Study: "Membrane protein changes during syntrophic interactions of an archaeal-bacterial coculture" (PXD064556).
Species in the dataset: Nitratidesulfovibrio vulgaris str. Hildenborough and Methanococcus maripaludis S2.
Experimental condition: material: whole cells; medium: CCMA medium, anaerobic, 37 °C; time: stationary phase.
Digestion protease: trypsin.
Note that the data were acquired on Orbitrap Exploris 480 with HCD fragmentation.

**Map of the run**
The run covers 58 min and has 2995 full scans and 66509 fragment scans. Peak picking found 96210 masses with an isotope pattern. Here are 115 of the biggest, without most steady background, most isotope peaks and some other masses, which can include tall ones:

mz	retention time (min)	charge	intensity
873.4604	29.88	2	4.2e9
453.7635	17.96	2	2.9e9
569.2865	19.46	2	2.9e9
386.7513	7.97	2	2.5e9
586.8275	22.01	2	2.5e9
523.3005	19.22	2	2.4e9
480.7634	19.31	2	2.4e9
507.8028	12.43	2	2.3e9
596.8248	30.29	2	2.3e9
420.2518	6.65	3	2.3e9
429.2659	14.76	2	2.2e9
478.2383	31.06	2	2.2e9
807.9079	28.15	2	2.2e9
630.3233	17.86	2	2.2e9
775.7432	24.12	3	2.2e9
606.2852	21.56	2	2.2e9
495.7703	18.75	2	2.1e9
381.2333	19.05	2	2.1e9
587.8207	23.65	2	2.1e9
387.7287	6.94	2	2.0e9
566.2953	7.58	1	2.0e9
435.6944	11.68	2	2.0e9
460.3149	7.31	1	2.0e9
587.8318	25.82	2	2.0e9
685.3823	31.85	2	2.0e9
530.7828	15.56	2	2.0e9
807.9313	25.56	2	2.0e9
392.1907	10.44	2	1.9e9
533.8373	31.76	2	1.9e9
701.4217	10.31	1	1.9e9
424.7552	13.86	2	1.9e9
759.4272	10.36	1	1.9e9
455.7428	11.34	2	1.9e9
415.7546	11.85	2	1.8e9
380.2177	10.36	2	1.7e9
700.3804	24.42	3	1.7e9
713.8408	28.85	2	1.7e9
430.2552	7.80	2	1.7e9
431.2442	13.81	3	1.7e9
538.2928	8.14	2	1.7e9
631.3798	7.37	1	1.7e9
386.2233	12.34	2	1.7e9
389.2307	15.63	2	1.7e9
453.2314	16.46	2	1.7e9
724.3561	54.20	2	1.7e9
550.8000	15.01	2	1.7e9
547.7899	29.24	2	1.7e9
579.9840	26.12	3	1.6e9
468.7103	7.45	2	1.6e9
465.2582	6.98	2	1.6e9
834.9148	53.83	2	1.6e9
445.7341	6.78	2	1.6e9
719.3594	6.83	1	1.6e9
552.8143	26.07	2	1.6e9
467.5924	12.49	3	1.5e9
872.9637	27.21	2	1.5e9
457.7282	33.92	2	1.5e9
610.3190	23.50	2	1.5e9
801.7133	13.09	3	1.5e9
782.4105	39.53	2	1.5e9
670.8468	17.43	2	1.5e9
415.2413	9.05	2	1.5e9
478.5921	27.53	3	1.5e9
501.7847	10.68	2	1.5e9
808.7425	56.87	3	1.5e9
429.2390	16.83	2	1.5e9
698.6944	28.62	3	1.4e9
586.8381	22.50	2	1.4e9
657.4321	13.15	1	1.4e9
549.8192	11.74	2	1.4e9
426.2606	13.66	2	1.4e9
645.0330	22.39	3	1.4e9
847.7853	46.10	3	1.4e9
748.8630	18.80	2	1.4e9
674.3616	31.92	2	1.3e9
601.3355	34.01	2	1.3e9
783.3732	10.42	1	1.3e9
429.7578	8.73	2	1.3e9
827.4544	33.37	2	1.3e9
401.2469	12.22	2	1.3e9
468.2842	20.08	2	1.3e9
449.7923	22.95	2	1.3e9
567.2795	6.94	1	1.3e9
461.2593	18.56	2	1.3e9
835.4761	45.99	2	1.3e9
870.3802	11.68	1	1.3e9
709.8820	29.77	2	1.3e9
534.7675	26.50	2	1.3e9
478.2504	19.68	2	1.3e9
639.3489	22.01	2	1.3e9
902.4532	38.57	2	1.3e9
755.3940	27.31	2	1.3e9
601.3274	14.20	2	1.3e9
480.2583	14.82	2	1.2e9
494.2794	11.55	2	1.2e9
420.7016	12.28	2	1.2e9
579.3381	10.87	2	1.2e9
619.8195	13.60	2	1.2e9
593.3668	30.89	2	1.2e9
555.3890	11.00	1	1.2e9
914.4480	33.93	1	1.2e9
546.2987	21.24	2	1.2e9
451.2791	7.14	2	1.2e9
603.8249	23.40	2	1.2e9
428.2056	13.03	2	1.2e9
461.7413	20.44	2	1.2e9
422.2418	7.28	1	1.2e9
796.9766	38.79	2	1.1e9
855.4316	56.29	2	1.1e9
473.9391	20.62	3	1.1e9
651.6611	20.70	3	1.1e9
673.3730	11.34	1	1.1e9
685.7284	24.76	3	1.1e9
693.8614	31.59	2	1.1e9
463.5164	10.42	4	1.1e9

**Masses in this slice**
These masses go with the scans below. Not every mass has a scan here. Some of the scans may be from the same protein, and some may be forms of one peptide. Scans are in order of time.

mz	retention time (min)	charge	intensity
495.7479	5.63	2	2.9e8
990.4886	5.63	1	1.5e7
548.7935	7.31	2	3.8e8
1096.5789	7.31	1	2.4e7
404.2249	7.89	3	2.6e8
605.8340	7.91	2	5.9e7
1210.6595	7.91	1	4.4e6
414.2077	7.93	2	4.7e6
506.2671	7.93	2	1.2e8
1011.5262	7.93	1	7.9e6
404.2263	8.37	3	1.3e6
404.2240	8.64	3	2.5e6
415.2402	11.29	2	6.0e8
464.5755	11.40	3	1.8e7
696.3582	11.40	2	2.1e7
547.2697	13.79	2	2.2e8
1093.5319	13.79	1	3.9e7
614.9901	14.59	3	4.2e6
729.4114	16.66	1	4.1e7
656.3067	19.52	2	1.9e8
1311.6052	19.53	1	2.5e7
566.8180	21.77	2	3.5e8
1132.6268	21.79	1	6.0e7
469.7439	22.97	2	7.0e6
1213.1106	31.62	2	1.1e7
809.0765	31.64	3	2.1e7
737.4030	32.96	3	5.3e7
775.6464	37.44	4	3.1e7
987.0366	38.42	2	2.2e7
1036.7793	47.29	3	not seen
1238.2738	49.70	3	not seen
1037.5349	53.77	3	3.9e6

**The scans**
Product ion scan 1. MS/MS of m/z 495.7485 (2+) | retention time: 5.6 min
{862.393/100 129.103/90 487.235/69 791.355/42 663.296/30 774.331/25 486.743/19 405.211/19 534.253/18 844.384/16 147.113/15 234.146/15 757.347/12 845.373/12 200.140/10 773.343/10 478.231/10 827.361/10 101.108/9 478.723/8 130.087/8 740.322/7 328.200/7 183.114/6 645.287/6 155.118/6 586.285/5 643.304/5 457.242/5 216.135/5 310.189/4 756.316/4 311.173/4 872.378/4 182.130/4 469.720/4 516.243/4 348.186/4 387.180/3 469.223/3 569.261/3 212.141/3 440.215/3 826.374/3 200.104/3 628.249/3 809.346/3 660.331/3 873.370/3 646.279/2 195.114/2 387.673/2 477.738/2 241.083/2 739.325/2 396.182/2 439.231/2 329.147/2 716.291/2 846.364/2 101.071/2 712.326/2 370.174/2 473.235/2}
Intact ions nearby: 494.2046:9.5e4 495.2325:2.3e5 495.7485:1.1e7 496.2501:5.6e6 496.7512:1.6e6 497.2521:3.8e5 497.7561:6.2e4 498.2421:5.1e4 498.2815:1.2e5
Interpreted peaks:
mz,ion
147.11,y1 +K
234.15,y2 +S
348.19,y3 +N
405.21,y4 +G
534.25,y5 +E
663.30,y6 +E
791.36,y7 +Q
396.18,y7 2+
862.39,y8 +A
200.14,b2 +KA
328.20,b3 +Q
457.24,b4 +E
586.29,b5 +E
643.30,b6 +G
757.35,b7 +N
844.38,b8 +S
129.10,y1-H2O
130.09,y1-NH3
216.14,y2-H2O
516.24,y5-H2O
645.29,y6-H2O
773.34,y7-H2O
774.33,y7-NH3
387.18,y7-H2O 2+
845.37,y8-NH3
182.13,b2-H2O
183.11,b2-NH3
310.19,b3-H2O
311.17,b3-NH3
439.23,b4-H2O
440.22,b4-NH3
569.26,b5-NH3
740.32,b7-NH3
370.17,b7-H2O 2+
826.37,b8-H2O
827.36,b8-NH3
101.11,a1
486.74,precursor-H2O 2+
487.24,precursor-NH3 2+
200.10,internal AQ
329.15,internal AQE
101.07,imm Q
Matches:
1. KAQEEGNSK, probability 99%
Protein: Nigerythrin (ngr, P30820, Nitratidesulfovibrio vulgaris)

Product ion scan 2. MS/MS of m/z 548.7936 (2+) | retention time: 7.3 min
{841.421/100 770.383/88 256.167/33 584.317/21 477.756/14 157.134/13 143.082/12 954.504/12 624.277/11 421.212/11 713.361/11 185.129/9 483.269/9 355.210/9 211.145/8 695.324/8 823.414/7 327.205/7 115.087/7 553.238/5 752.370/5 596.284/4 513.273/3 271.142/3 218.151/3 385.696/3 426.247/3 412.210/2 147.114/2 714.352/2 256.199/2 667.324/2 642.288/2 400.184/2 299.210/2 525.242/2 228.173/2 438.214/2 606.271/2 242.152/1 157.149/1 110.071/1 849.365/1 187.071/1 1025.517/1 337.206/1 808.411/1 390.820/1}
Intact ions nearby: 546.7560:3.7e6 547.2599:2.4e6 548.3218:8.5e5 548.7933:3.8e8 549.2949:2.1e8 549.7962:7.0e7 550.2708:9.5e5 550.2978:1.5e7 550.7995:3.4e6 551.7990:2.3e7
Interpreted peaks:
mz,ion
147.11,y1 +K
218.15,y2 +A
355.21,y3 +H
426.25,y4 +A
483.27,y5 +G
584.32,y6 +T
713.36,y7 +E
770.38,y8 +G
385.70,y8 2+
841.42,y9 +A
421.21,y9 2+
954.50,y10 +I
477.76,y10 2+
143.08,b2 +AA
256.17,b3 +I
327.21,b4 +A
513.27,b6 +GE
752.37,y8-H2O
823.41,y9-H2O
412.21,y9-H2O 2+
115.09,a2
228.17,a3
299.21,a4
157.13,internal AI-CO
185.13,internal AI
187.07,internal GE
242.15,internal IAG
110.07,imm H
Matches:
1. AAIAGETGAHAK, probability 99%
Protein: Nigerythrin (ngr, P30820, Nitratidesulfovibrio vulgaris)

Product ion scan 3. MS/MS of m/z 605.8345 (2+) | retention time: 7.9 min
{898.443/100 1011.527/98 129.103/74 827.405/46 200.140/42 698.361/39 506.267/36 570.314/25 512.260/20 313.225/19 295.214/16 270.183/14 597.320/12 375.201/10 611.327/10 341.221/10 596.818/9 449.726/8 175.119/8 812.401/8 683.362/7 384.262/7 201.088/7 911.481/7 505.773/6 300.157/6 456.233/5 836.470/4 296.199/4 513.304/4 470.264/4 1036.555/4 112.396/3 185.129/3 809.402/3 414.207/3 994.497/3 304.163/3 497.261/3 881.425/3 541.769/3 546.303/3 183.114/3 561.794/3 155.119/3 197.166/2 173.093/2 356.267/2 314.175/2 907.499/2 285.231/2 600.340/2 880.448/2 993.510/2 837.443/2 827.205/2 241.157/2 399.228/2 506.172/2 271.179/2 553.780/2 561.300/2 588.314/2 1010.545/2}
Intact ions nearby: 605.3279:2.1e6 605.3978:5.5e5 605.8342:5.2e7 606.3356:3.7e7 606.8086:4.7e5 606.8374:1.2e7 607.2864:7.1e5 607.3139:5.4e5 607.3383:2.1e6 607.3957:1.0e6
Interpreted peaks:
mz,ion
175.12,y1 +R
304.16,y2 +E
375.20,y3 +A
512.26,y4 +H
611.33,y5 +V
698.36,y6 +S
827.41,y7 +E
414.21,y7 2+
898.44,y8 +A
449.73,y8 2+
1011.53,y9 +L
506.27,y9 2+
570.31,y10 2+ +K
200.14,b2 +AK
313.23,b3 +L
384.26,b4 +A
513.30,b5 +E
600.34,b6 +S
836.47,b8 +VH
907.50,b9 +A
1036.56,b10 +E
993.51,y9-H2O
994.50,y9-NH3
497.26,y9-H2O 2+
183.11,b2-NH3
295.21,b3-H2O
296.20,b3-NH3
285.23,a3
356.27,a4
597.32,precursor-NH3 2+
173.09,internal AE-CO
185.13,internal LA
201.09,internal AE
314.18,internal LAE
Matches:
1. AKLAESVHAER, probability 99%
Protein: Nigerythrin (ngr, P30820, Nitratidesulfovibrio vulgaris)

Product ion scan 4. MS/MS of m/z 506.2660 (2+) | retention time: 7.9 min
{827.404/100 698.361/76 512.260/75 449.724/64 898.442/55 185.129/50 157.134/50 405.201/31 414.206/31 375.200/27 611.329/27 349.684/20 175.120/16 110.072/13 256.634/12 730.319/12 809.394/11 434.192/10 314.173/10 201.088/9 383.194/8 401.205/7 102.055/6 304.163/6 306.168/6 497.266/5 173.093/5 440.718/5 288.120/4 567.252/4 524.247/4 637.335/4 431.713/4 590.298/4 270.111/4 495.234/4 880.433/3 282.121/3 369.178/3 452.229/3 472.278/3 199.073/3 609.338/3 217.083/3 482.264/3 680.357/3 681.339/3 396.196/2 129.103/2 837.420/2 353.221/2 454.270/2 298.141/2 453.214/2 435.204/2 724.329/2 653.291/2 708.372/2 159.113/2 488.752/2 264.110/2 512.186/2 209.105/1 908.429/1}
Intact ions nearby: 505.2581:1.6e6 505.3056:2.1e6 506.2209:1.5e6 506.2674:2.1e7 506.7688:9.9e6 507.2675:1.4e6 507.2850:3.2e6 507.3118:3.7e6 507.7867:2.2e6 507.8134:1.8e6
Relative to scan 3, the neutral mass is about 199.14 Da lighter. The peaks in common include scan 3's y3, y4, y5, y6, y7, y7 2+, y8 and y8 2+. Moved by the same mass: that scan's b4 to 185.13 (b2 here), b5 to 314.17 (b3 here), b6 to 401.21 (b4 here), b8 to 637.34 (b6 here), b9 to 708.37 (b7 here).
Interpreted peaks:
mz,ion
175.12,y1 +R
304.16,y2 +E
375.20,y3 +A
512.26,y4 +H
256.63,y4 2+
611.33,y5 +V
306.17,y5 2+
698.36,y6 +S
349.68,y6 2+
827.40,y7 +E
414.21,y7 2+
898.44,y8 +A
449.72,y8 2+
185.13,b2 +LA
314.17,b3 +E
401.21,b4 +S
637.34,b6 +VH
708.37,b7 +A
837.42,b8 +E
495.23,y4-NH3
680.36,y6-H2O
681.34,y6-NH3
809.39,y7-H2O
405.20,y7-H2O 2+
880.43,y8-H2O
440.72,y8-H2O 2+
383.19,b4-H2O
482.26,b5-H2O
157.13,a2
609.34,a6
497.27,precursor-H2O 2+
173.09,internal AE-CO
199.07,internal ES-H2O
201.09,internal AE
209.11,internal HA
217.08,internal ES
270.11,internal AES-H2O
288.12,internal AES
453.21,internal ESVH
102.06,imm E
110.07,imm H
Matches:
1. LAESVHAER, probability 99%
Protein: Nigerythrin (ngr, P30820, Nitratidesulfovibrio vulgaris)
Looks chimeric with: SGHYDNYR [z=2] - b3 282.12, y3 452.23, y4 567.25, y5 730.32

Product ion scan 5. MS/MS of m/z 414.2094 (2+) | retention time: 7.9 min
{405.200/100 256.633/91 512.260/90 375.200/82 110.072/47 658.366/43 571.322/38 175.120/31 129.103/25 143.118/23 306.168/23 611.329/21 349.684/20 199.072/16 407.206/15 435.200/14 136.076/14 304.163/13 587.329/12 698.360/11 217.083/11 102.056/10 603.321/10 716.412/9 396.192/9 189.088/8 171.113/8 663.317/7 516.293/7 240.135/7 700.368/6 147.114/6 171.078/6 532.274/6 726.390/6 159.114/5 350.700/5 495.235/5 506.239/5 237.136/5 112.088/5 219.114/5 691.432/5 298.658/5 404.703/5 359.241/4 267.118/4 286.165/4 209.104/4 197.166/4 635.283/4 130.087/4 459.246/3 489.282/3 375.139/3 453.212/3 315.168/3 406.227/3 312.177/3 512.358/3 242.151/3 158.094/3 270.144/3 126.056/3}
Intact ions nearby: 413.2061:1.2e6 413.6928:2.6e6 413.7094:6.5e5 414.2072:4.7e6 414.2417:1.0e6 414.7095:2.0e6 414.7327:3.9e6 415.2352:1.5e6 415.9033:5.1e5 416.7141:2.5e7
Compared with scan 4, this peptide measures about 184.11 Da lighter. The two peak together, so the shorter may have broken off the longer in the ion source. Shared peaks include scan 4's y2, y3, y4, y4 2+, y5, y5 2+, y6 and y6 2+. Moved by the same mass: that scan's b6 to 453.21 (b4 here).
Interpreted peaks:
mz,ion
175.12,y1 +R
304.16,y2 +E
375.20,y3 +A
512.26,y4 +H
256.63,y4 2+
611.33,y5 +V
306.17,y5 2+
698.36,y6 +S
349.68,y6 2+
217.08,b2 +ES
453.21,b4 +VH
158.09,y1-NH3
495.24,y4-NH3
199.07,b2-H2O
435.20,b4-H2O
506.24,b5-H2O
635.28,b6-H2O
102.06,a1
189.09,a2
405.20,precursor-H2O 2+
209.10,internal HA
237.14,internal VH
110.07,imm H
112.09,imm R-NH3
Matches:
1. ESVHAER, probability 99%
Protein: Nigerythrin (ngr, P30820, Nitratidesulfovibrio vulgaris)

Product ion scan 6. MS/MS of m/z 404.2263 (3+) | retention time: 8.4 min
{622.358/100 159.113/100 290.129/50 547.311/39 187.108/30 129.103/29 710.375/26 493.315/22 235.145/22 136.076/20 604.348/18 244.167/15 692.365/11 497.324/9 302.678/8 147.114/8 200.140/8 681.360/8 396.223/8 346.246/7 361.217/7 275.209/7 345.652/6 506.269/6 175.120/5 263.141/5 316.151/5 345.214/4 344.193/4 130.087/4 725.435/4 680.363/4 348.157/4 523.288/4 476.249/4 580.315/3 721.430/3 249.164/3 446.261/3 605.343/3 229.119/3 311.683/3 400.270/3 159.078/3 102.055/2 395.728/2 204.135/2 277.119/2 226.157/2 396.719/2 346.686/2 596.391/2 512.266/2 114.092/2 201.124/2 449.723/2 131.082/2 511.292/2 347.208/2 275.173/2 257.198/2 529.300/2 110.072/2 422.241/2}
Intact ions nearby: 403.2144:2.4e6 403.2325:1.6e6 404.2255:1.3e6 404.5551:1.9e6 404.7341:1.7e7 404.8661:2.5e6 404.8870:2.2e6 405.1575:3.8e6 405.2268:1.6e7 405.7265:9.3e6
The same neutral mass as scan 3, in a different charge state and at about the same time. The peaks in common include that scan's b2, y1, y4, y8 2+ and y9 2+.
Interpreted peaks:
mz,ion
175.12,y1 +R
512.27,y4 +HAE
449.72,y8 2+
506.27,y9 2+ +L
200.14,b2 +AK
680.36,y6-H2O
102.06,imm E
110.07,imm H
Matches:
1. AKLAESVHAER, probability 55%
2. IFEIREFAGK via the M+1 peak, probability 10%
3. another sequence or form, probability 35%
The fragments do not clearly separate these candidates.
Protein: Nigerythrin (ngr, P30820, Nitratidesulfovibrio vulgaris), if the peptide is right
Looks chimeric with: VYTTTPK [z=2] - y1 147.11, y2 244.17, b2 263.14, y3 345.21, y4 446.26, y5 547.31, y6 710.38

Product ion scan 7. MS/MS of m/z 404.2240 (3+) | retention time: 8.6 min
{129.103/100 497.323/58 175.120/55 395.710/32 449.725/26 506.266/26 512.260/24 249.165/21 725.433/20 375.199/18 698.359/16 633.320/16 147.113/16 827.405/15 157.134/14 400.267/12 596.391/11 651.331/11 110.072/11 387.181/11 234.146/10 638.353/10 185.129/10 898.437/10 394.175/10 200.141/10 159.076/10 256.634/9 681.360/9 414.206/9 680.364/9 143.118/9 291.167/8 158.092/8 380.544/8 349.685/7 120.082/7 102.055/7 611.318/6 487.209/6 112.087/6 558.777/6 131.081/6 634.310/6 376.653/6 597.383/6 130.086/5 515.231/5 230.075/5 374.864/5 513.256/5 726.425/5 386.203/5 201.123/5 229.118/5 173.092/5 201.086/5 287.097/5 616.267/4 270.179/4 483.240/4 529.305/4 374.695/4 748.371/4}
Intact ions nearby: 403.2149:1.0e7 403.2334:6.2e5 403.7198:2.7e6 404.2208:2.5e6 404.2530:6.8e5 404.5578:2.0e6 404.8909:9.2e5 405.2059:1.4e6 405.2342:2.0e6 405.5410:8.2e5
The same neutral mass as scan 3, at another charge. Recurring here: scan 3's y3, y4, y6, y7, y7 2+, y8, y8 2+ and y9 2+.
Interpreted peaks:
mz,ion
175.12,y1 +R
375.20,y3 +AE
512.26,y4 +H
256.63,y4 2+
698.36,y6 +SV
349.69,y6 2+
827.41,y7 +E
414.21,y7 2+
898.44,y8 +A
449.73,y8 2+
506.27,y9 2+ +L
380.54,y10 3+ +K
200.14,b2 +AK
158.09,y1-NH3
102.06,imm E
110.07,imm H
112.09,imm R-NH3
Matches:
1. AKLAESVHAER, probability 99%
Protein: Nigerythrin (ngr, P30820, Nitratidesulfovibrio vulgaris)

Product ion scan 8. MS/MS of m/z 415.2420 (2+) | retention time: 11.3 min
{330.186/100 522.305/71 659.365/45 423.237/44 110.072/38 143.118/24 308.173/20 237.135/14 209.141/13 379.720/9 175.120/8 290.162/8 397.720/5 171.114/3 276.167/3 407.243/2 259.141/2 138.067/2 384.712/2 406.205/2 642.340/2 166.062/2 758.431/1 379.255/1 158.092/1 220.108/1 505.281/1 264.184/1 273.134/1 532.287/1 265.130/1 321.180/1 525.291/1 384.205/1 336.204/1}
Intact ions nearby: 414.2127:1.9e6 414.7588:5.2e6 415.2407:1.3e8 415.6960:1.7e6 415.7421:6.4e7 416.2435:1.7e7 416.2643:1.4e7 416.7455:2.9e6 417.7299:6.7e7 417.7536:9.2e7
Interpreted peaks:
mz,ion
175.12,y1 +R
276.17,y2 +T
423.24,y3 +F
522.31,y4 +V
659.37,y5 +H
330.19,y5 2+
758.43,y6 +V
379.72,y6 2+
171.11,b2 +AV
308.17,b3 +H
407.24,b4 +V
158.09,y1-NH3
259.14,y2-NH3
406.21,y3-NH3
505.28,y4-NH3
642.34,y5-NH3
321.18,y5-H2O 2+
290.16,b3-H2O
143.12,a2
209.14,internal VH-CO
237.14,internal VH
336.20,internal VHV
384.21,internal HVF
110.07,imm H
Matches:
1. AVHVFTR, probability 99%
Protein: Nigerythrin (ngr, P30820, Nitratidesulfovibrio vulgaris)

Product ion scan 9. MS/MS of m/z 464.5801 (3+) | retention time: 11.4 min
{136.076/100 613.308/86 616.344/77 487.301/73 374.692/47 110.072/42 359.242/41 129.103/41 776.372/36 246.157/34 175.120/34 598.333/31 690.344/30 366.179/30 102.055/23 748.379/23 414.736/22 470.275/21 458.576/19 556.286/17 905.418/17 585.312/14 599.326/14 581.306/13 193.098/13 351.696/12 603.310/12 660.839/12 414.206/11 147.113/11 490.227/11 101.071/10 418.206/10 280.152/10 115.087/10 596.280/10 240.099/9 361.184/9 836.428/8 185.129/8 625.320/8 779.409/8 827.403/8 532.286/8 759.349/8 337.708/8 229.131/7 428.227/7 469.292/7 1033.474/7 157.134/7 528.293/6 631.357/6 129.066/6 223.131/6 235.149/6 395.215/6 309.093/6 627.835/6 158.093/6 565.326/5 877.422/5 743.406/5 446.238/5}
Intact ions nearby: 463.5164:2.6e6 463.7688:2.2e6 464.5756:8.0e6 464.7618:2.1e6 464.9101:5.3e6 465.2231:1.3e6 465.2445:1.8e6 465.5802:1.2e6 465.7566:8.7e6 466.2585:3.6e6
Interpreted peaks:
mz,ion
175.12,y1 +R
246.16,y2 +A
359.24,y3 +I
487.30,y4 +Q
616.34,y5 +E
779.41,y6 +Y
836.43,y7 +G
625.32,y10 2+ +REQ
660.84,y11 2+ +A
428.23,b4
556.29,b5 +Q
613.31,b6 +G
776.37,b7 +Y
905.42,b8 +E
1033.47,b9 +Q
158.09,y1-NH3
229.13,y2-NH3
469.29,y4-H2O
470.28,y4-NH3
598.33,y5-H2O
596.28,b6-NH3
759.35,b7-NH3
115.09,a2
528.29,a5
585.31,a6
748.38,a7
877.42,a8
458.58,precursor-H2O 3+
157.13,internal IA-CO
185.13,internal IA
101.07,imm Q
102.06,imm E
136.08,imm Y
Matches:
1. AAREQGYEQIAR, probability 90%
Protein: Nigerythrin (ngr, P30820, Nitratidesulfovibrio vulgaris)

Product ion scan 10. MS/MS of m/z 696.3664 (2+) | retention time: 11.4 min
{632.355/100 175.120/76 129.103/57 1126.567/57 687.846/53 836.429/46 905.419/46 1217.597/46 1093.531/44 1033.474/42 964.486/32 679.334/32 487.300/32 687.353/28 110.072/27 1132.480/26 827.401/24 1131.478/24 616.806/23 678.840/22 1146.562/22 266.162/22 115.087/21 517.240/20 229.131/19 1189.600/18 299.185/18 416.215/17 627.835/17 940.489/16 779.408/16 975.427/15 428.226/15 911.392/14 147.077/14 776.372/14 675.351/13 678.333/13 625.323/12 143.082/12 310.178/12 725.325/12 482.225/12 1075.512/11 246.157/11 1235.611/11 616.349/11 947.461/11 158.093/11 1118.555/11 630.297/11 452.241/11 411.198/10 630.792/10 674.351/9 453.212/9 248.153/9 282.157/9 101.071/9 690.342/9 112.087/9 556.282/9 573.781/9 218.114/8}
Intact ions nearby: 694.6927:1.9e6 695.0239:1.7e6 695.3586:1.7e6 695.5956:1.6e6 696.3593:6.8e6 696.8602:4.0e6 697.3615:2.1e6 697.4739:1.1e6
Same neutral mass as scan 9, at another charge and at about the same time. Shared peaks include scan 9's b9, y1, y2, y4, y5, y6, y7 and y10 2+.
Interpreted peaks:
mz,ion
175.12,y1 +R
246.16,y2 +A
487.30,y4 +QI
616.35,y5 +E
779.41,y6 +Y
836.43,y7 +G
964.49,y8 +Q
1093.53,y9 +E
625.32,y10 2+ +R
143.08,b2 +AA
299.19,b3 +R
428.23,b4 +E
556.28,b5 +Q
776.37,b7 +GY
905.42,b8 +E
453.21,b8 2+
1033.47,b9 +Q
517.24,b9 2+
1146.56,b10 +I
573.78,b10 2+
1217.60,b11 +A
158.09,y1-NH3
229.13,y2-NH3
947.46,y8-NH3
1075.51,y9-H2O
616.81,y10-NH3 2+
282.16,b3-NH3
411.20,b4-NH3
115.09,a2
1189.60,a11
687.35,precursor-H2O 2+
687.85,precursor-NH3 2+
101.07,imm Q
112.09,imm R-NH3
Matches:
1. AAREQGYEQIAR, probability 90%
Protein: Nigerythrin (ngr, P30820, Nitratidesulfovibrio vulgaris)

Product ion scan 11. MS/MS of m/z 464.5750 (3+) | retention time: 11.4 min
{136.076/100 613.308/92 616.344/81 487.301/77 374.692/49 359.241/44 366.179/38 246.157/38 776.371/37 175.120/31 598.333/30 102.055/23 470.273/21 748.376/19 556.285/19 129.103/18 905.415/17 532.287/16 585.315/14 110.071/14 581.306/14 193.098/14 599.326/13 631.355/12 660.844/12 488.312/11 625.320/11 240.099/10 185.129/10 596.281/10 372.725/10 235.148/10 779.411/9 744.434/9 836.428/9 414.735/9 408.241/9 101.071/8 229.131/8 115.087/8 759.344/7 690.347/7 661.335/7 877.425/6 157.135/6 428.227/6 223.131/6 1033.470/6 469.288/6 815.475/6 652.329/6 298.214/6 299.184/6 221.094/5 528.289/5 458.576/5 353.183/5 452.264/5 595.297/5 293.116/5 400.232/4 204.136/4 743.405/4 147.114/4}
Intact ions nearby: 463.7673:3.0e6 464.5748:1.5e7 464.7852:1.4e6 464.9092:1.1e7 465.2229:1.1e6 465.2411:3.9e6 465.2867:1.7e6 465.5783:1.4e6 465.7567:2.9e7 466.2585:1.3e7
The same neutral mass as scan 10, at another charge and at about the same time. The peaks in common include that scan's b9, y1, y2, y4, y5, y6, y7 and y10 2+.
Interpreted peaks:
mz,ion
175.12,y1 +R
246.16,y2 +A
359.24,y3 +I
487.30,y4 +Q
616.34,y5 +E
779.41,y6 +Y
836.43,y7 +G
625.32,y10 2+ +REQ
660.84,y11 2+ +A
299.18,b3 +AAR
428.23,b4 +E
556.29,b5 +Q
613.31,b6 +G
776.37,b7 +Y
905.42,b8 +E
1033.47,b9 +Q
229.13,y2-NH3
469.29,y4-H2O
470.27,y4-NH3
598.33,y5-H2O
652.33,y11-NH3 2+
595.30,b6-H2O
596.28,b6-NH3
759.34,b7-NH3
115.09,a2
400.23,a4
528.29,a5
585.32,a6
748.38,a7
877.43,a8
193.10,internal GY-CO
221.09,internal GY
293.12,internal YE
101.07,imm Q
102.06,imm E
136.08,imm Y
Matches:
1. AAREQGYEQIAR, probability 99%
Protein: Nigerythrin (ngr, P30820, Nitratidesulfovibrio vulgaris)
Looks chimeric with: IALVGDKGR [z=2] - b2 185.13, b3 298.21, y5 532.29, y6 631.36, y8 815.48

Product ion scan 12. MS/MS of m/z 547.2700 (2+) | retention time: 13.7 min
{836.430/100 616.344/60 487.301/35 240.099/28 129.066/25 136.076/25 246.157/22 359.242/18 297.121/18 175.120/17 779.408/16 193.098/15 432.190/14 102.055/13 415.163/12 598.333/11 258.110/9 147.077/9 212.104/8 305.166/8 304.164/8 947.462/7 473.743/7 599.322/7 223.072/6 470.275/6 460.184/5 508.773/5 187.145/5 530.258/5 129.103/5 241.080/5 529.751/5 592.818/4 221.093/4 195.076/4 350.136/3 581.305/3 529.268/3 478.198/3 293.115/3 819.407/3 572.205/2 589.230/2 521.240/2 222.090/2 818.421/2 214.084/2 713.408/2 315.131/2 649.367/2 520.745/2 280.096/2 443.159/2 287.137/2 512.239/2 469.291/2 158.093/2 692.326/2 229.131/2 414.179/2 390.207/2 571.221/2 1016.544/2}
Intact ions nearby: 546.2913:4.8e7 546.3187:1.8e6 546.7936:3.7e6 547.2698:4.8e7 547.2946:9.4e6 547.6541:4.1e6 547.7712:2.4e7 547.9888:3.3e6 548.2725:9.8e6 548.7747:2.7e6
Compared with scan 11, the neutral mass is about 298.18 Da lighter. Shared peaks include scan 11's y1, y2, y3, y4, y5, y6 and y7. Moved by the same mass: that scan's b5 to 258.11 (b2 here), b6 to 315.13 (b3 here), b7 to 478.20 (b4 here).
Interpreted peaks:
mz,ion
175.12,y1 +R
246.16,y2 +A
359.24,y3 +I
487.30,y4 +Q
616.34,y5 +E
779.41,y6 +Y
390.21,y6 2+
836.43,y7 +G
258.11,b2 +EQ
315.13,b3 +G
478.20,b4 +Y
158.09,y1-NH3
229.13,y2-NH3
469.29,y4-H2O
470.28,y4-NH3
598.33,y5-H2O
599.32,y5-NH3
818.42,y7-H2O
819.41,y7-NH3
947.46,y8-NH3
473.74,y8-H2O 2+
240.10,b2-H2O
241.08,b2-NH3
297.12,b3-H2O
460.18,b4-H2O
589.23,b5-H2O
102.06,a1
287.14,a3
193.10,internal GY-CO
221.09,internal GY
293.12,internal YE
350.14,internal GYE
136.08,imm Y
Matches:
1. EQGYEQIAR, probability 99%
Protein: Nigerythrin (ngr, P30820, Nitratidesulfovibrio vulgaris)

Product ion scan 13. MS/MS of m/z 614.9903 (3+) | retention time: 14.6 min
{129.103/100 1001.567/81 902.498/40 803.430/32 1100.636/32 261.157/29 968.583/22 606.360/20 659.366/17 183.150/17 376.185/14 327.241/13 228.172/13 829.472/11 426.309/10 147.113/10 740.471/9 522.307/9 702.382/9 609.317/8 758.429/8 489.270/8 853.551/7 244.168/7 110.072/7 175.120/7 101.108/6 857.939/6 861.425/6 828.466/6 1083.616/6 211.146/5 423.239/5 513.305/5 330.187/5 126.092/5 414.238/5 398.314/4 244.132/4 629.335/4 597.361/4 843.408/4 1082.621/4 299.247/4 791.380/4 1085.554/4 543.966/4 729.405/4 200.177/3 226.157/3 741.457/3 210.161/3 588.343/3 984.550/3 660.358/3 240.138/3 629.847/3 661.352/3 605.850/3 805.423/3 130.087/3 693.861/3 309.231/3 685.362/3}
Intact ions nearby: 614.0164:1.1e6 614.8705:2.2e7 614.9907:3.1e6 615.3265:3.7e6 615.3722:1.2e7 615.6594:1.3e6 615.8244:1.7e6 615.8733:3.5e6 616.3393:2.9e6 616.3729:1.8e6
Compared with scan 8, this peptide measures about 1013.48 Da heavier. The peaks in common include scan 8's y1, y3, y4, y5, y5 2+ and y6.
Interpreted peaks:
mz,ion
175.12,y1 +R
423.24,y3 +FT
522.31,y4 +V
659.37,y5 +H
330.19,y5 2+
758.43,y6 +V
829.47,y7 +A
629.34,y11 2+
693.86,y12 2+ +E
857.94,y15 2+ +AQE
685.36,y12-NH3 2+
101.11,a1
609.32,precursor-NH3 3+
110.07,imm H
126.09,imm K(ac)-NH3
Matches:
1. KAQEEGNSK[Acetyl]AVHVFTR, probability 90%
Protein: Nigerythrin (ngr, P30820, Nitratidesulfovibrio vulgaris)
Looks chimeric with: KVVVTNVIDNK [z=2] - y1 147.11, b2 228.17, y2 261.16, b3 327.24, y3 376.19, b4 426.31, y4 489.27, y6 702.38, b7 740.47, y7 803.43, b8 853.55, y8 902.50, b9 968.58, y9 1001.57, b10 1082.62, y10 1100.64

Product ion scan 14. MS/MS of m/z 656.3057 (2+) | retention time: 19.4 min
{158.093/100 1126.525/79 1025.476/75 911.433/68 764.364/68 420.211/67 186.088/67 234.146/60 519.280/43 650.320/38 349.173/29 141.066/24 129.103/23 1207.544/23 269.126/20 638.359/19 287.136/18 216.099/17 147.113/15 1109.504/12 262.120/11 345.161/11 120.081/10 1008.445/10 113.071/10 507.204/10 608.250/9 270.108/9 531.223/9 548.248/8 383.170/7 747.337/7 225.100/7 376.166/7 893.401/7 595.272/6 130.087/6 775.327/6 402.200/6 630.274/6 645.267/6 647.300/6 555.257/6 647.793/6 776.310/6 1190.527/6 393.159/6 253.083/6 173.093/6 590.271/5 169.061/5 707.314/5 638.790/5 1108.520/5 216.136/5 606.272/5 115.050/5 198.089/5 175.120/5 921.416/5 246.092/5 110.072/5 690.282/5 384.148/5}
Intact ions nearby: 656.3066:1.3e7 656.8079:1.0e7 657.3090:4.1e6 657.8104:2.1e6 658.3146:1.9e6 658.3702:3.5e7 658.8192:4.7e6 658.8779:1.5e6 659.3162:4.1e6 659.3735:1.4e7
Interpreted peaks:
mz,ion
147.11,y1 +K
234.15,y2 +S
349.17,y3 +D
420.21,y4 +A
519.28,y5 +V
650.32,y6 +M
764.36,y7 +N
911.43,y8 +F
1025.48,y9 +N
1126.53,y10 +T
186.09,b2 +NA
287.14,b3 +T
548.25,b5 +NF
129.10,y1-H2O
130.09,y1-NH3
216.14,y2-H2O
402.20,y4-H2O
747.34,y7-NH3
1008.45,y9-NH3
1108.52,y10-H2O
1109.50,y10-NH3
555.26,y10-NH3 2+
169.06,b2-NH3
269.13,b3-H2O
270.11,b3-NH3
383.17,b4-H2O
531.22,b5-NH3
645.27,b6-NH3
775.33,b7-H2O
776.31,b7-NH3
158.09,a2
647.30,precursor-H2O 2+
647.79,precursor-NH3 2+
173.09,internal AT
198.09,internal TN-H2O
216.10,internal TN
246.09,internal NM
262.12,internal NF
345.16,internal NMV
376.17,internal NFN
393.16,internal FNM
507.20,internal NFNM
120.08,imm F
Matches:
1. NATNFNMVADSK, probability 99%
Protein: Nigerythrin (ngr, P30820, Nitratidesulfovibrio vulgaris)

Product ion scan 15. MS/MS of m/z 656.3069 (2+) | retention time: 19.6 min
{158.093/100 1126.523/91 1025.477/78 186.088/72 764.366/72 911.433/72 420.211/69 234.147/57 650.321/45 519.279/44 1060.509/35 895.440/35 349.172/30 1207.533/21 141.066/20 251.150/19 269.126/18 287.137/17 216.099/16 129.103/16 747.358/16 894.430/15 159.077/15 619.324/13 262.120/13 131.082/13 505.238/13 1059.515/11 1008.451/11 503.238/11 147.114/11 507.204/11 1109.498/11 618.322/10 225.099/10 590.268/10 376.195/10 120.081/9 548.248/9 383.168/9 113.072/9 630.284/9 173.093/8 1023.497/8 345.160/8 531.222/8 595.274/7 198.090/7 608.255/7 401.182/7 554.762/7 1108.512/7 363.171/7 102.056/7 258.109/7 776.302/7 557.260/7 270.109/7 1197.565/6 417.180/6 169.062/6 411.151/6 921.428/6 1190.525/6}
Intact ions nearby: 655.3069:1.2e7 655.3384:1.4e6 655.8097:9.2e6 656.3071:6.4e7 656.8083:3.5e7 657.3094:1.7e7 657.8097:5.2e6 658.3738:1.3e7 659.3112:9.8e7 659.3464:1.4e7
The same precursor as scan 14 and at about the same time. The peaks in common include that scan's y3, y4, y5, y6, y7, y8, y9 and y10.
Interpreted peaks:
mz,ion
147.11,y1 +K
234.15,y2 +S
349.17,y3 +D
420.21,y4 +A
519.28,y5 +V
650.32,y6 +M
764.37,y7 +N
911.43,y8 +F
1025.48,y9 +N
1126.52,y10 +T
1197.57,y11 +A
186.09,b2 +NA
287.14,b3 +T
401.18,b4 +N
548.25,b5 +F
129.10,y1-H2O
1008.45,y9-NH3
1108.51,y10-H2O
1109.50,y10-NH3
554.76,y10-H2O 2+
169.06,b2-NH3
269.13,b3-H2O
270.11,b3-NH3
383.17,b4-H2O
531.22,b5-NH3
776.30,b7-NH3
158.09,a2
173.09,internal AT
198.09,internal TN-H2O
216.10,internal TN
262.12,internal NF
345.16,internal NMV
363.17,internal TNF
417.18,internal MVAD
507.20,internal NFNM
120.08,imm F
Matches:
1. NATNFNMVADSK, probability 99%
Protein: Nigerythrin (ngr, P30820, Nitratidesulfovibrio vulgaris)
Looks chimeric with: SAEQFELESNR [z=2] - b2 159.08, y3 376.20, y4 505.24, y5 618.32, y7 894.43

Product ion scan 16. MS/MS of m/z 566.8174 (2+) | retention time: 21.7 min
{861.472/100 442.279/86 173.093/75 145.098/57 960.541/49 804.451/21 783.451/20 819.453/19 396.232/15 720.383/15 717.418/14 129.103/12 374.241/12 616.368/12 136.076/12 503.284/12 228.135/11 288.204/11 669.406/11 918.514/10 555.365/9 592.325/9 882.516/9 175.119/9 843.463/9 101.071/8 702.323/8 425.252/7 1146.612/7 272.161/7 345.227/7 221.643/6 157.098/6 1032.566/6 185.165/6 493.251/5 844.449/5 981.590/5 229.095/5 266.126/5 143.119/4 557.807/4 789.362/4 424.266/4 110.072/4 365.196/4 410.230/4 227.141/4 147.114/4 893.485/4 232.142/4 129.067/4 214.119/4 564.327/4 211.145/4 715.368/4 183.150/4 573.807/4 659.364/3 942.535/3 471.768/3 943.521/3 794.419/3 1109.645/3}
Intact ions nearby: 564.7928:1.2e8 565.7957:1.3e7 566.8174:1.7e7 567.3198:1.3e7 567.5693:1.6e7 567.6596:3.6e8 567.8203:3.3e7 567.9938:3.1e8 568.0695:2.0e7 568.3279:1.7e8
Interpreted peaks:
mz,ion
147.11,y1 +K
374.24,y3 +NL
503.28,y4 +E
616.37,y5 +L
717.42,y6 +T
804.45,y7 +S
861.47,y8 +G
960.54,y9 +V
173.09,b2 +TA
272.16,b3 +V
129.10,y1-H2O
843.46,y8-H2O
844.45,y8-NH3
942.54,y9-H2O
943.52,y9-NH3
471.77,y9-H2O 2+
145.10,a2
557.81,precursor-H2O 2+
157.10,internal VG
Matches:
1. TAVGSTLENLK, probability 99%
Protein: Nigerythrin (ngr, P30820, Nitratidesulfovibrio vulgaris)
Looks chimeric with: AGVVQHQVVNNLPLGR [z=3] - b2 129.07, y1 175.12, b3 228.14, y2 232.14, y3 345.23, y4 442.28, y5 555.37, b6 592.33, y6 669.41, b7 720.38, y7 783.45, b8 819.45, y8 882.52, b9 918.51, y9 981.59, b10 1032.57, y10 1109.65, b11 1146.61

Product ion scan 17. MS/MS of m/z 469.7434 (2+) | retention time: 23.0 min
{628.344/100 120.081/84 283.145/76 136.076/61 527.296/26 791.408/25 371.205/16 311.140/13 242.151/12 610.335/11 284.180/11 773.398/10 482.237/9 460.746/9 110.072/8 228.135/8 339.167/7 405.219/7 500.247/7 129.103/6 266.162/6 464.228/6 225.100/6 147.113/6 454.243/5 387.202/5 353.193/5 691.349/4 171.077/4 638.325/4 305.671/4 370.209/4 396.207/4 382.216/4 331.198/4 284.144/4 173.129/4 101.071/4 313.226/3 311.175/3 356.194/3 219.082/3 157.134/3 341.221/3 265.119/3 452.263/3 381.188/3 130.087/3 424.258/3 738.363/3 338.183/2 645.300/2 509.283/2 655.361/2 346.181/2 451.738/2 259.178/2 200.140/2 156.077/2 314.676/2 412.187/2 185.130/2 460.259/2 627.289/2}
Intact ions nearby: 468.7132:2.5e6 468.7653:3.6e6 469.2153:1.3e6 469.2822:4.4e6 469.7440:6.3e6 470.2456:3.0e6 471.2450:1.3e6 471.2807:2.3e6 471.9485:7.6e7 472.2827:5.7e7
Interpreted peaks: -
Matches: none found

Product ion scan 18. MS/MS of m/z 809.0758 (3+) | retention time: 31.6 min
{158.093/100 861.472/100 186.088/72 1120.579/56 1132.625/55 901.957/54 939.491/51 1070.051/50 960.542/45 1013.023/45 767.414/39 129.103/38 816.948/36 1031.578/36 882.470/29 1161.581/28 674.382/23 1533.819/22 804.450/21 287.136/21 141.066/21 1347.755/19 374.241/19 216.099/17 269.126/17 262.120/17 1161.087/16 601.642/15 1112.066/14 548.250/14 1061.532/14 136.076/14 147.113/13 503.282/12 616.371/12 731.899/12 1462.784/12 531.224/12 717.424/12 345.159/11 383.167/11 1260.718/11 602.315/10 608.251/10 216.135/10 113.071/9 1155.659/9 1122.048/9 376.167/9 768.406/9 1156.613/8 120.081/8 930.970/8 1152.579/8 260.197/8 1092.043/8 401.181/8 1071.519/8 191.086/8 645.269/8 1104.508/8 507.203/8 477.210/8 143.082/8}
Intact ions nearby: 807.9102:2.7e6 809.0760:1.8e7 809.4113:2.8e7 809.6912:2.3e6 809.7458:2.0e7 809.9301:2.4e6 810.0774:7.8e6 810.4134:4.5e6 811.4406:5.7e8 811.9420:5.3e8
Compared with scan 15, this peptide measures about 1113.61 Da heavier. The peaks in common include scan 15's b2, b3, b4, b5 and y1. Shifted by that mass: that scan's y2 to 1347.76 (y13 here), y3 to 1462.78 (y14 here), y4 to 1533.82 (y15 here).
Interpreted peaks:
mz,ion
147.11,y1 +K
260.20,y2 +L
374.24,y3 +N
503.28,y4 +E
616.37,y5 +L
717.42,y6 +T
804.45,y7 +S
861.47,y8 +G
960.54,y9 +V
1031.58,y10 +A
1132.63,y11 +T
1260.72,y12 +K
1347.76,y13 +S
674.38,y13 2+
1462.78,y14 +D
731.90,y14 2+
1533.82,y15 +A
767.41,y15 2+
816.95,y16 2+ +V
882.47,y17 2+ +M
939.49,y18 2+ +N
1013.02,y19 2+ +F
1070.05,y20 2+ +N
1120.58,y21 2+ +T
186.09,b2 +NA
287.14,b3 +T
401.18,b4 +N
548.25,b5 +F
129.10,y1-H2O
930.97,y18-NH3 2+
1061.53,y20-NH3 2+
1112.07,y21-NH3 2+
269.13,b3-H2O
383.17,b4-H2O
531.22,b5-NH3
645.27,b6-NH3
158.09,a2
216.10,internal TN
216.14,internal SK
262.12,internal NF
345.16,internal NMV
376.17,internal NFN
477.21,internal TNFN
507.20,internal NFNM
120.08,imm F
Matches:
1. NATNFNMVADSKTAVGSTLENLK, probability 99%
Protein: Nigerythrin (ngr, P30820, Nitratidesulfovibrio vulgaris)

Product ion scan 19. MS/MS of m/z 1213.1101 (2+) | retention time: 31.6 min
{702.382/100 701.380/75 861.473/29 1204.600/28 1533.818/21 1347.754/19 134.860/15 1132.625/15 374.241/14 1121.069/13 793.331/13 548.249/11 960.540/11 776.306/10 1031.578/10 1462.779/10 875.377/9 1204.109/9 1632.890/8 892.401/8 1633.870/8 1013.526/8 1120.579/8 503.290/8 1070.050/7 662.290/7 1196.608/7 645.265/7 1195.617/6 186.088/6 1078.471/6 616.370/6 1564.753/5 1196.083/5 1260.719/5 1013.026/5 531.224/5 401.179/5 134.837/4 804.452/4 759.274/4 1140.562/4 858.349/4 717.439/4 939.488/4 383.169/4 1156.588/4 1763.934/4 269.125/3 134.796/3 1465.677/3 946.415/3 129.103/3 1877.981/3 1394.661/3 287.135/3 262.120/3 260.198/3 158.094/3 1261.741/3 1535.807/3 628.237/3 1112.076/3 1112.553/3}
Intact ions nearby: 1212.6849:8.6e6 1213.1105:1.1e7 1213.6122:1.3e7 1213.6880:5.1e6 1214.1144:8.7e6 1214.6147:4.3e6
Same neutral mass as scan 18, in a different charge state and at about the same time. Shared peaks include scan 18's y12, y13, y14, y15, y18 2+, y19 2+, y20 2+ and y21 2+.
Interpreted peaks:
mz,ion
260.20,y2 +LK
374.24,y3 +N
503.29,y4 +E
616.37,y5 +L
804.45,y7 +ST
861.47,y8 +G
960.54,y9 +V
1031.58,y10 +A
1132.63,y11 +T
1260.72,y12 +K
1347.75,y13 +S
1462.78,y14 +D
1533.82,y15 +A
1632.89,y16 +V
1763.93,y17 +M
1877.98,y18 +N
939.49,y18 2+
1013.03,y19 2+ +F
1070.05,y20 2+ +N
1120.58,y21 2+ +T
186.09,b2 +NA
287.14,b3 +T
401.18,b4 +N
548.25,b5 +F
662.29,b6 +N
793.33,b7 +M
892.40,b8 +V
1078.47,b10 +AD
1465.68,b14
1564.75,b15 +V
129.10,y1-H2O
269.13,b3-H2O
383.17,b4-H2O
531.22,b5-NH3
645.27,b6-NH3
776.31,b7-NH3
875.38,b8-NH3
946.42,b9-NH3
158.09,a2
1204.11,precursor-H2O 2+
1204.60,precursor-NH3 2+
262.12,internal NF
1013.53,y19 2+ isotope
Matches:
1. NATNFNMVADSKTAVGSTLENLK, probability 99%
Protein: Nigerythrin (ngr, P30820, Nitratidesulfovibrio vulgaris)

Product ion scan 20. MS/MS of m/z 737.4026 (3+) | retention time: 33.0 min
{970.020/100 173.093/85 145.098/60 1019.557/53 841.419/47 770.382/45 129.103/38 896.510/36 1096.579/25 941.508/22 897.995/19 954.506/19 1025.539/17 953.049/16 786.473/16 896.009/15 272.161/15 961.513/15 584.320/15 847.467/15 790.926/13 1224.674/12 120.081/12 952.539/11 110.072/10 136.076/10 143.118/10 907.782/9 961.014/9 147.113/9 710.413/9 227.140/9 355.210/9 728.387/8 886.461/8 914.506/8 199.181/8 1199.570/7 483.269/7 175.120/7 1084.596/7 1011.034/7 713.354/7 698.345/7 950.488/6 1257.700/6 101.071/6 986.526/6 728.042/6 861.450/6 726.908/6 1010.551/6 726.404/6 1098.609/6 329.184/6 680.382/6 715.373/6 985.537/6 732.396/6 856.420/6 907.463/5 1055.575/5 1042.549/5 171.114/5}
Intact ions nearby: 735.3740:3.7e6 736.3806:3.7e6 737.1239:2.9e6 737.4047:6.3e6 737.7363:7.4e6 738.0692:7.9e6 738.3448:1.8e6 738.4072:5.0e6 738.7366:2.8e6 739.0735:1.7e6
Relative to scan 16, the neutral mass is about 1077.57 Da heavier. The peaks in common include scan 16's b2, b3 and y1.
Interpreted peaks:
mz,ion
147.11,y1 +K
355.21,y3 +HA
483.27,y5 +GA
584.32,y6 +T
713.35,y7 +E
770.38,y8 +G
841.42,y9 +A
954.51,y10 +I
1025.54,y11 +A
1096.58,y12 +A
1224.67,y13 +K
726.40,y15 2+ +NL
790.93,y16 2+ +E
847.47,y17 2+ +L
898.00,y18 2+ +T
941.51,y19 2+ +S
970.02,y20 2+ +G
1019.56,y21 2+ +V
173.09,b2 +TA
272.16,b3 +V
329.18,b4 +G
986.53,b10
129.10,y1-H2O
961.01,y20-H2O 2+
961.51,y20-NH3 2+
1010.55,y21-H2O 2+
1011.03,y21-NH3 2+
145.10,a2
143.12,internal AV-CO
171.11,internal AV
110.07,imm H
726.91,y15 2+ isotope
Matches:
1. TAVGSTLENLKAAIAGETGAHAK, probability 99%
Protein: Nigerythrin (ngr, P30820, Nitratidesulfovibrio vulgaris)

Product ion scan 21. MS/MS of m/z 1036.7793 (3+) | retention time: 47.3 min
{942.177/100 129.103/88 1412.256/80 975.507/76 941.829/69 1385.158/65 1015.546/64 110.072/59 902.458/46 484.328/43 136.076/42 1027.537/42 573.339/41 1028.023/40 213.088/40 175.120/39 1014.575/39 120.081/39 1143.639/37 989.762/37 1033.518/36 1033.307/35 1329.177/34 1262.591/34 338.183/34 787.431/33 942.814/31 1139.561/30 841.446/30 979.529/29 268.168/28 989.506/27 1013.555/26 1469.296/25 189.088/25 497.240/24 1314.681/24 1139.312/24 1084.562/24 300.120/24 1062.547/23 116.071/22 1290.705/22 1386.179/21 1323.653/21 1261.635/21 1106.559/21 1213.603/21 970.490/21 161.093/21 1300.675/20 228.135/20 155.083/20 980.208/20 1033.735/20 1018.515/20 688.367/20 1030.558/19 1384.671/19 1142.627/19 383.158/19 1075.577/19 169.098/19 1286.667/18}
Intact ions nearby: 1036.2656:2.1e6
Interpreted peaks: -
Matches: no reliable match
Some peaks fit a peptide that may have been co-isolated: STPDSTTQTWTLPVGPLHVALEEPMYFKLDVDGEIVR [z=4] - y1 175.12, b2 189.09, y5 573.34, y6 688.37, y7 787.43, y8 902.46, y9 1015.55, y10 1143.64, y11 1290.71

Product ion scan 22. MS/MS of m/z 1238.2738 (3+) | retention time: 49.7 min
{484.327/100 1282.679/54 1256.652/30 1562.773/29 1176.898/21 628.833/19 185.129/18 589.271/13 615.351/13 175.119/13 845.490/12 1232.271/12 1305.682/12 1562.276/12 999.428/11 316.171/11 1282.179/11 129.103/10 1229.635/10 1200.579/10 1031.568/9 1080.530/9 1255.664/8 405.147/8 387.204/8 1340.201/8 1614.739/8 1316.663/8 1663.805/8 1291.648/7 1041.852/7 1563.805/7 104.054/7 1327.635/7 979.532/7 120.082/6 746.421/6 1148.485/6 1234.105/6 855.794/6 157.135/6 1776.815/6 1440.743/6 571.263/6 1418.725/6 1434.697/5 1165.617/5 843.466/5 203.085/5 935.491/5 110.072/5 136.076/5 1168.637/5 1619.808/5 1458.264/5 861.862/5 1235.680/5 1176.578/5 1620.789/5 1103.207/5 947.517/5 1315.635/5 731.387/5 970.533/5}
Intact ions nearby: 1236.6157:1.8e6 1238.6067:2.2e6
Interpreted peaks: -
Matches: none found

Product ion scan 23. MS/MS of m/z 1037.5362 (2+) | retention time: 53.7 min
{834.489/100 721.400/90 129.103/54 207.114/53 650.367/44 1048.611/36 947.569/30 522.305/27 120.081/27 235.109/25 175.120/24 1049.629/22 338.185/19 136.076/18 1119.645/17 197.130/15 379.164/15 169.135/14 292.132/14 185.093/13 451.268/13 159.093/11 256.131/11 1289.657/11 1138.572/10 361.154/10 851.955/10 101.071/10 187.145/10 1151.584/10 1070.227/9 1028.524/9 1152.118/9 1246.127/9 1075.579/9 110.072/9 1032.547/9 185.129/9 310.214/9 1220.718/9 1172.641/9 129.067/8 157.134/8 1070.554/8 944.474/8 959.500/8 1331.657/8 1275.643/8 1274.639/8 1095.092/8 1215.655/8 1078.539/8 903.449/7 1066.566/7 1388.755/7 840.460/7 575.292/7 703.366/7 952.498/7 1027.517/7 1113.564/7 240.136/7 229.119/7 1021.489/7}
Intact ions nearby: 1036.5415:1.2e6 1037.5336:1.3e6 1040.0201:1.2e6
Interpreted peaks: -
Matches: unidentified

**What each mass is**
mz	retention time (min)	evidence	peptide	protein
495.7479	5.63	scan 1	KAQEEGNSK	ngr
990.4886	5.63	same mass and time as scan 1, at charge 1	KAQEEGNSK	ngr
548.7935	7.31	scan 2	AAIAGETGAHAK	ngr
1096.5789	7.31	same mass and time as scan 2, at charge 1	AAIAGETGAHAK	ngr
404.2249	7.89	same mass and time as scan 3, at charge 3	AKLAESVHAER	ngr
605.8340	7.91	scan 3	AKLAESVHAER	ngr
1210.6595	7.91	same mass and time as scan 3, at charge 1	AKLAESVHAER	ngr
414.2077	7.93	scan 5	ESVHAER	ngr
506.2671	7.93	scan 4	LAESVHAER	ngr
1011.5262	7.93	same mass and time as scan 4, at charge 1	LAESVHAER	ngr
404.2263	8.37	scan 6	AKLAESVHAER (uncertain)	ngr, if the peptide is right
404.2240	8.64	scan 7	AKLAESVHAER	ngr
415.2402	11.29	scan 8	AVHVFTR	ngr
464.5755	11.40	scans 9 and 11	AAREQGYEQIAR	ngr
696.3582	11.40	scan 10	AAREQGYEQIAR	ngr
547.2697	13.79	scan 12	EQGYEQIAR	ngr
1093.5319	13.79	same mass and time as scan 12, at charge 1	EQGYEQIAR	ngr
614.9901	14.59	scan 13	KAQEEGNSK[Acetyl]AVHVFTR	ngr
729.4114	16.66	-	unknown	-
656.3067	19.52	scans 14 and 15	NATNFNMVADSK	ngr
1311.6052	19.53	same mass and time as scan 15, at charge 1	NATNFNMVADSK	ngr
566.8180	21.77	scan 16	TAVGSTLENLK	ngr
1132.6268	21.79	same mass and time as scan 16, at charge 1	TAVGSTLENLK	ngr
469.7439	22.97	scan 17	unknown	-
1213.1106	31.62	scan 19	NATNFNMVADSKTAVGSTLENLK	ngr
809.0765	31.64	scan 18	NATNFNMVADSKTAVGSTLENLK	ngr
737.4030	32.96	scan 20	TAVGSTLENLKAAIAGETGAHAK	ngr
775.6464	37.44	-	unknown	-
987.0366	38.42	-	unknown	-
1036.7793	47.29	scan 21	unknown	-
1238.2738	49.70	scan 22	unknown	-
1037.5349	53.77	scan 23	unknown	-

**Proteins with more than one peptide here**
- Scans 1, 2, 3, 4, 5, 7, 8, 9, 10, 11, 12, 13, 14, 15, 16, 18, 19 and 20: 13 peptides of Nigerythrin (ngr, P30820, Nitratidesulfovibrio vulgaris). These scans cover residues 12-46, 53-64 and 129-155 of its 202 residues. Scan 6 may belong here too.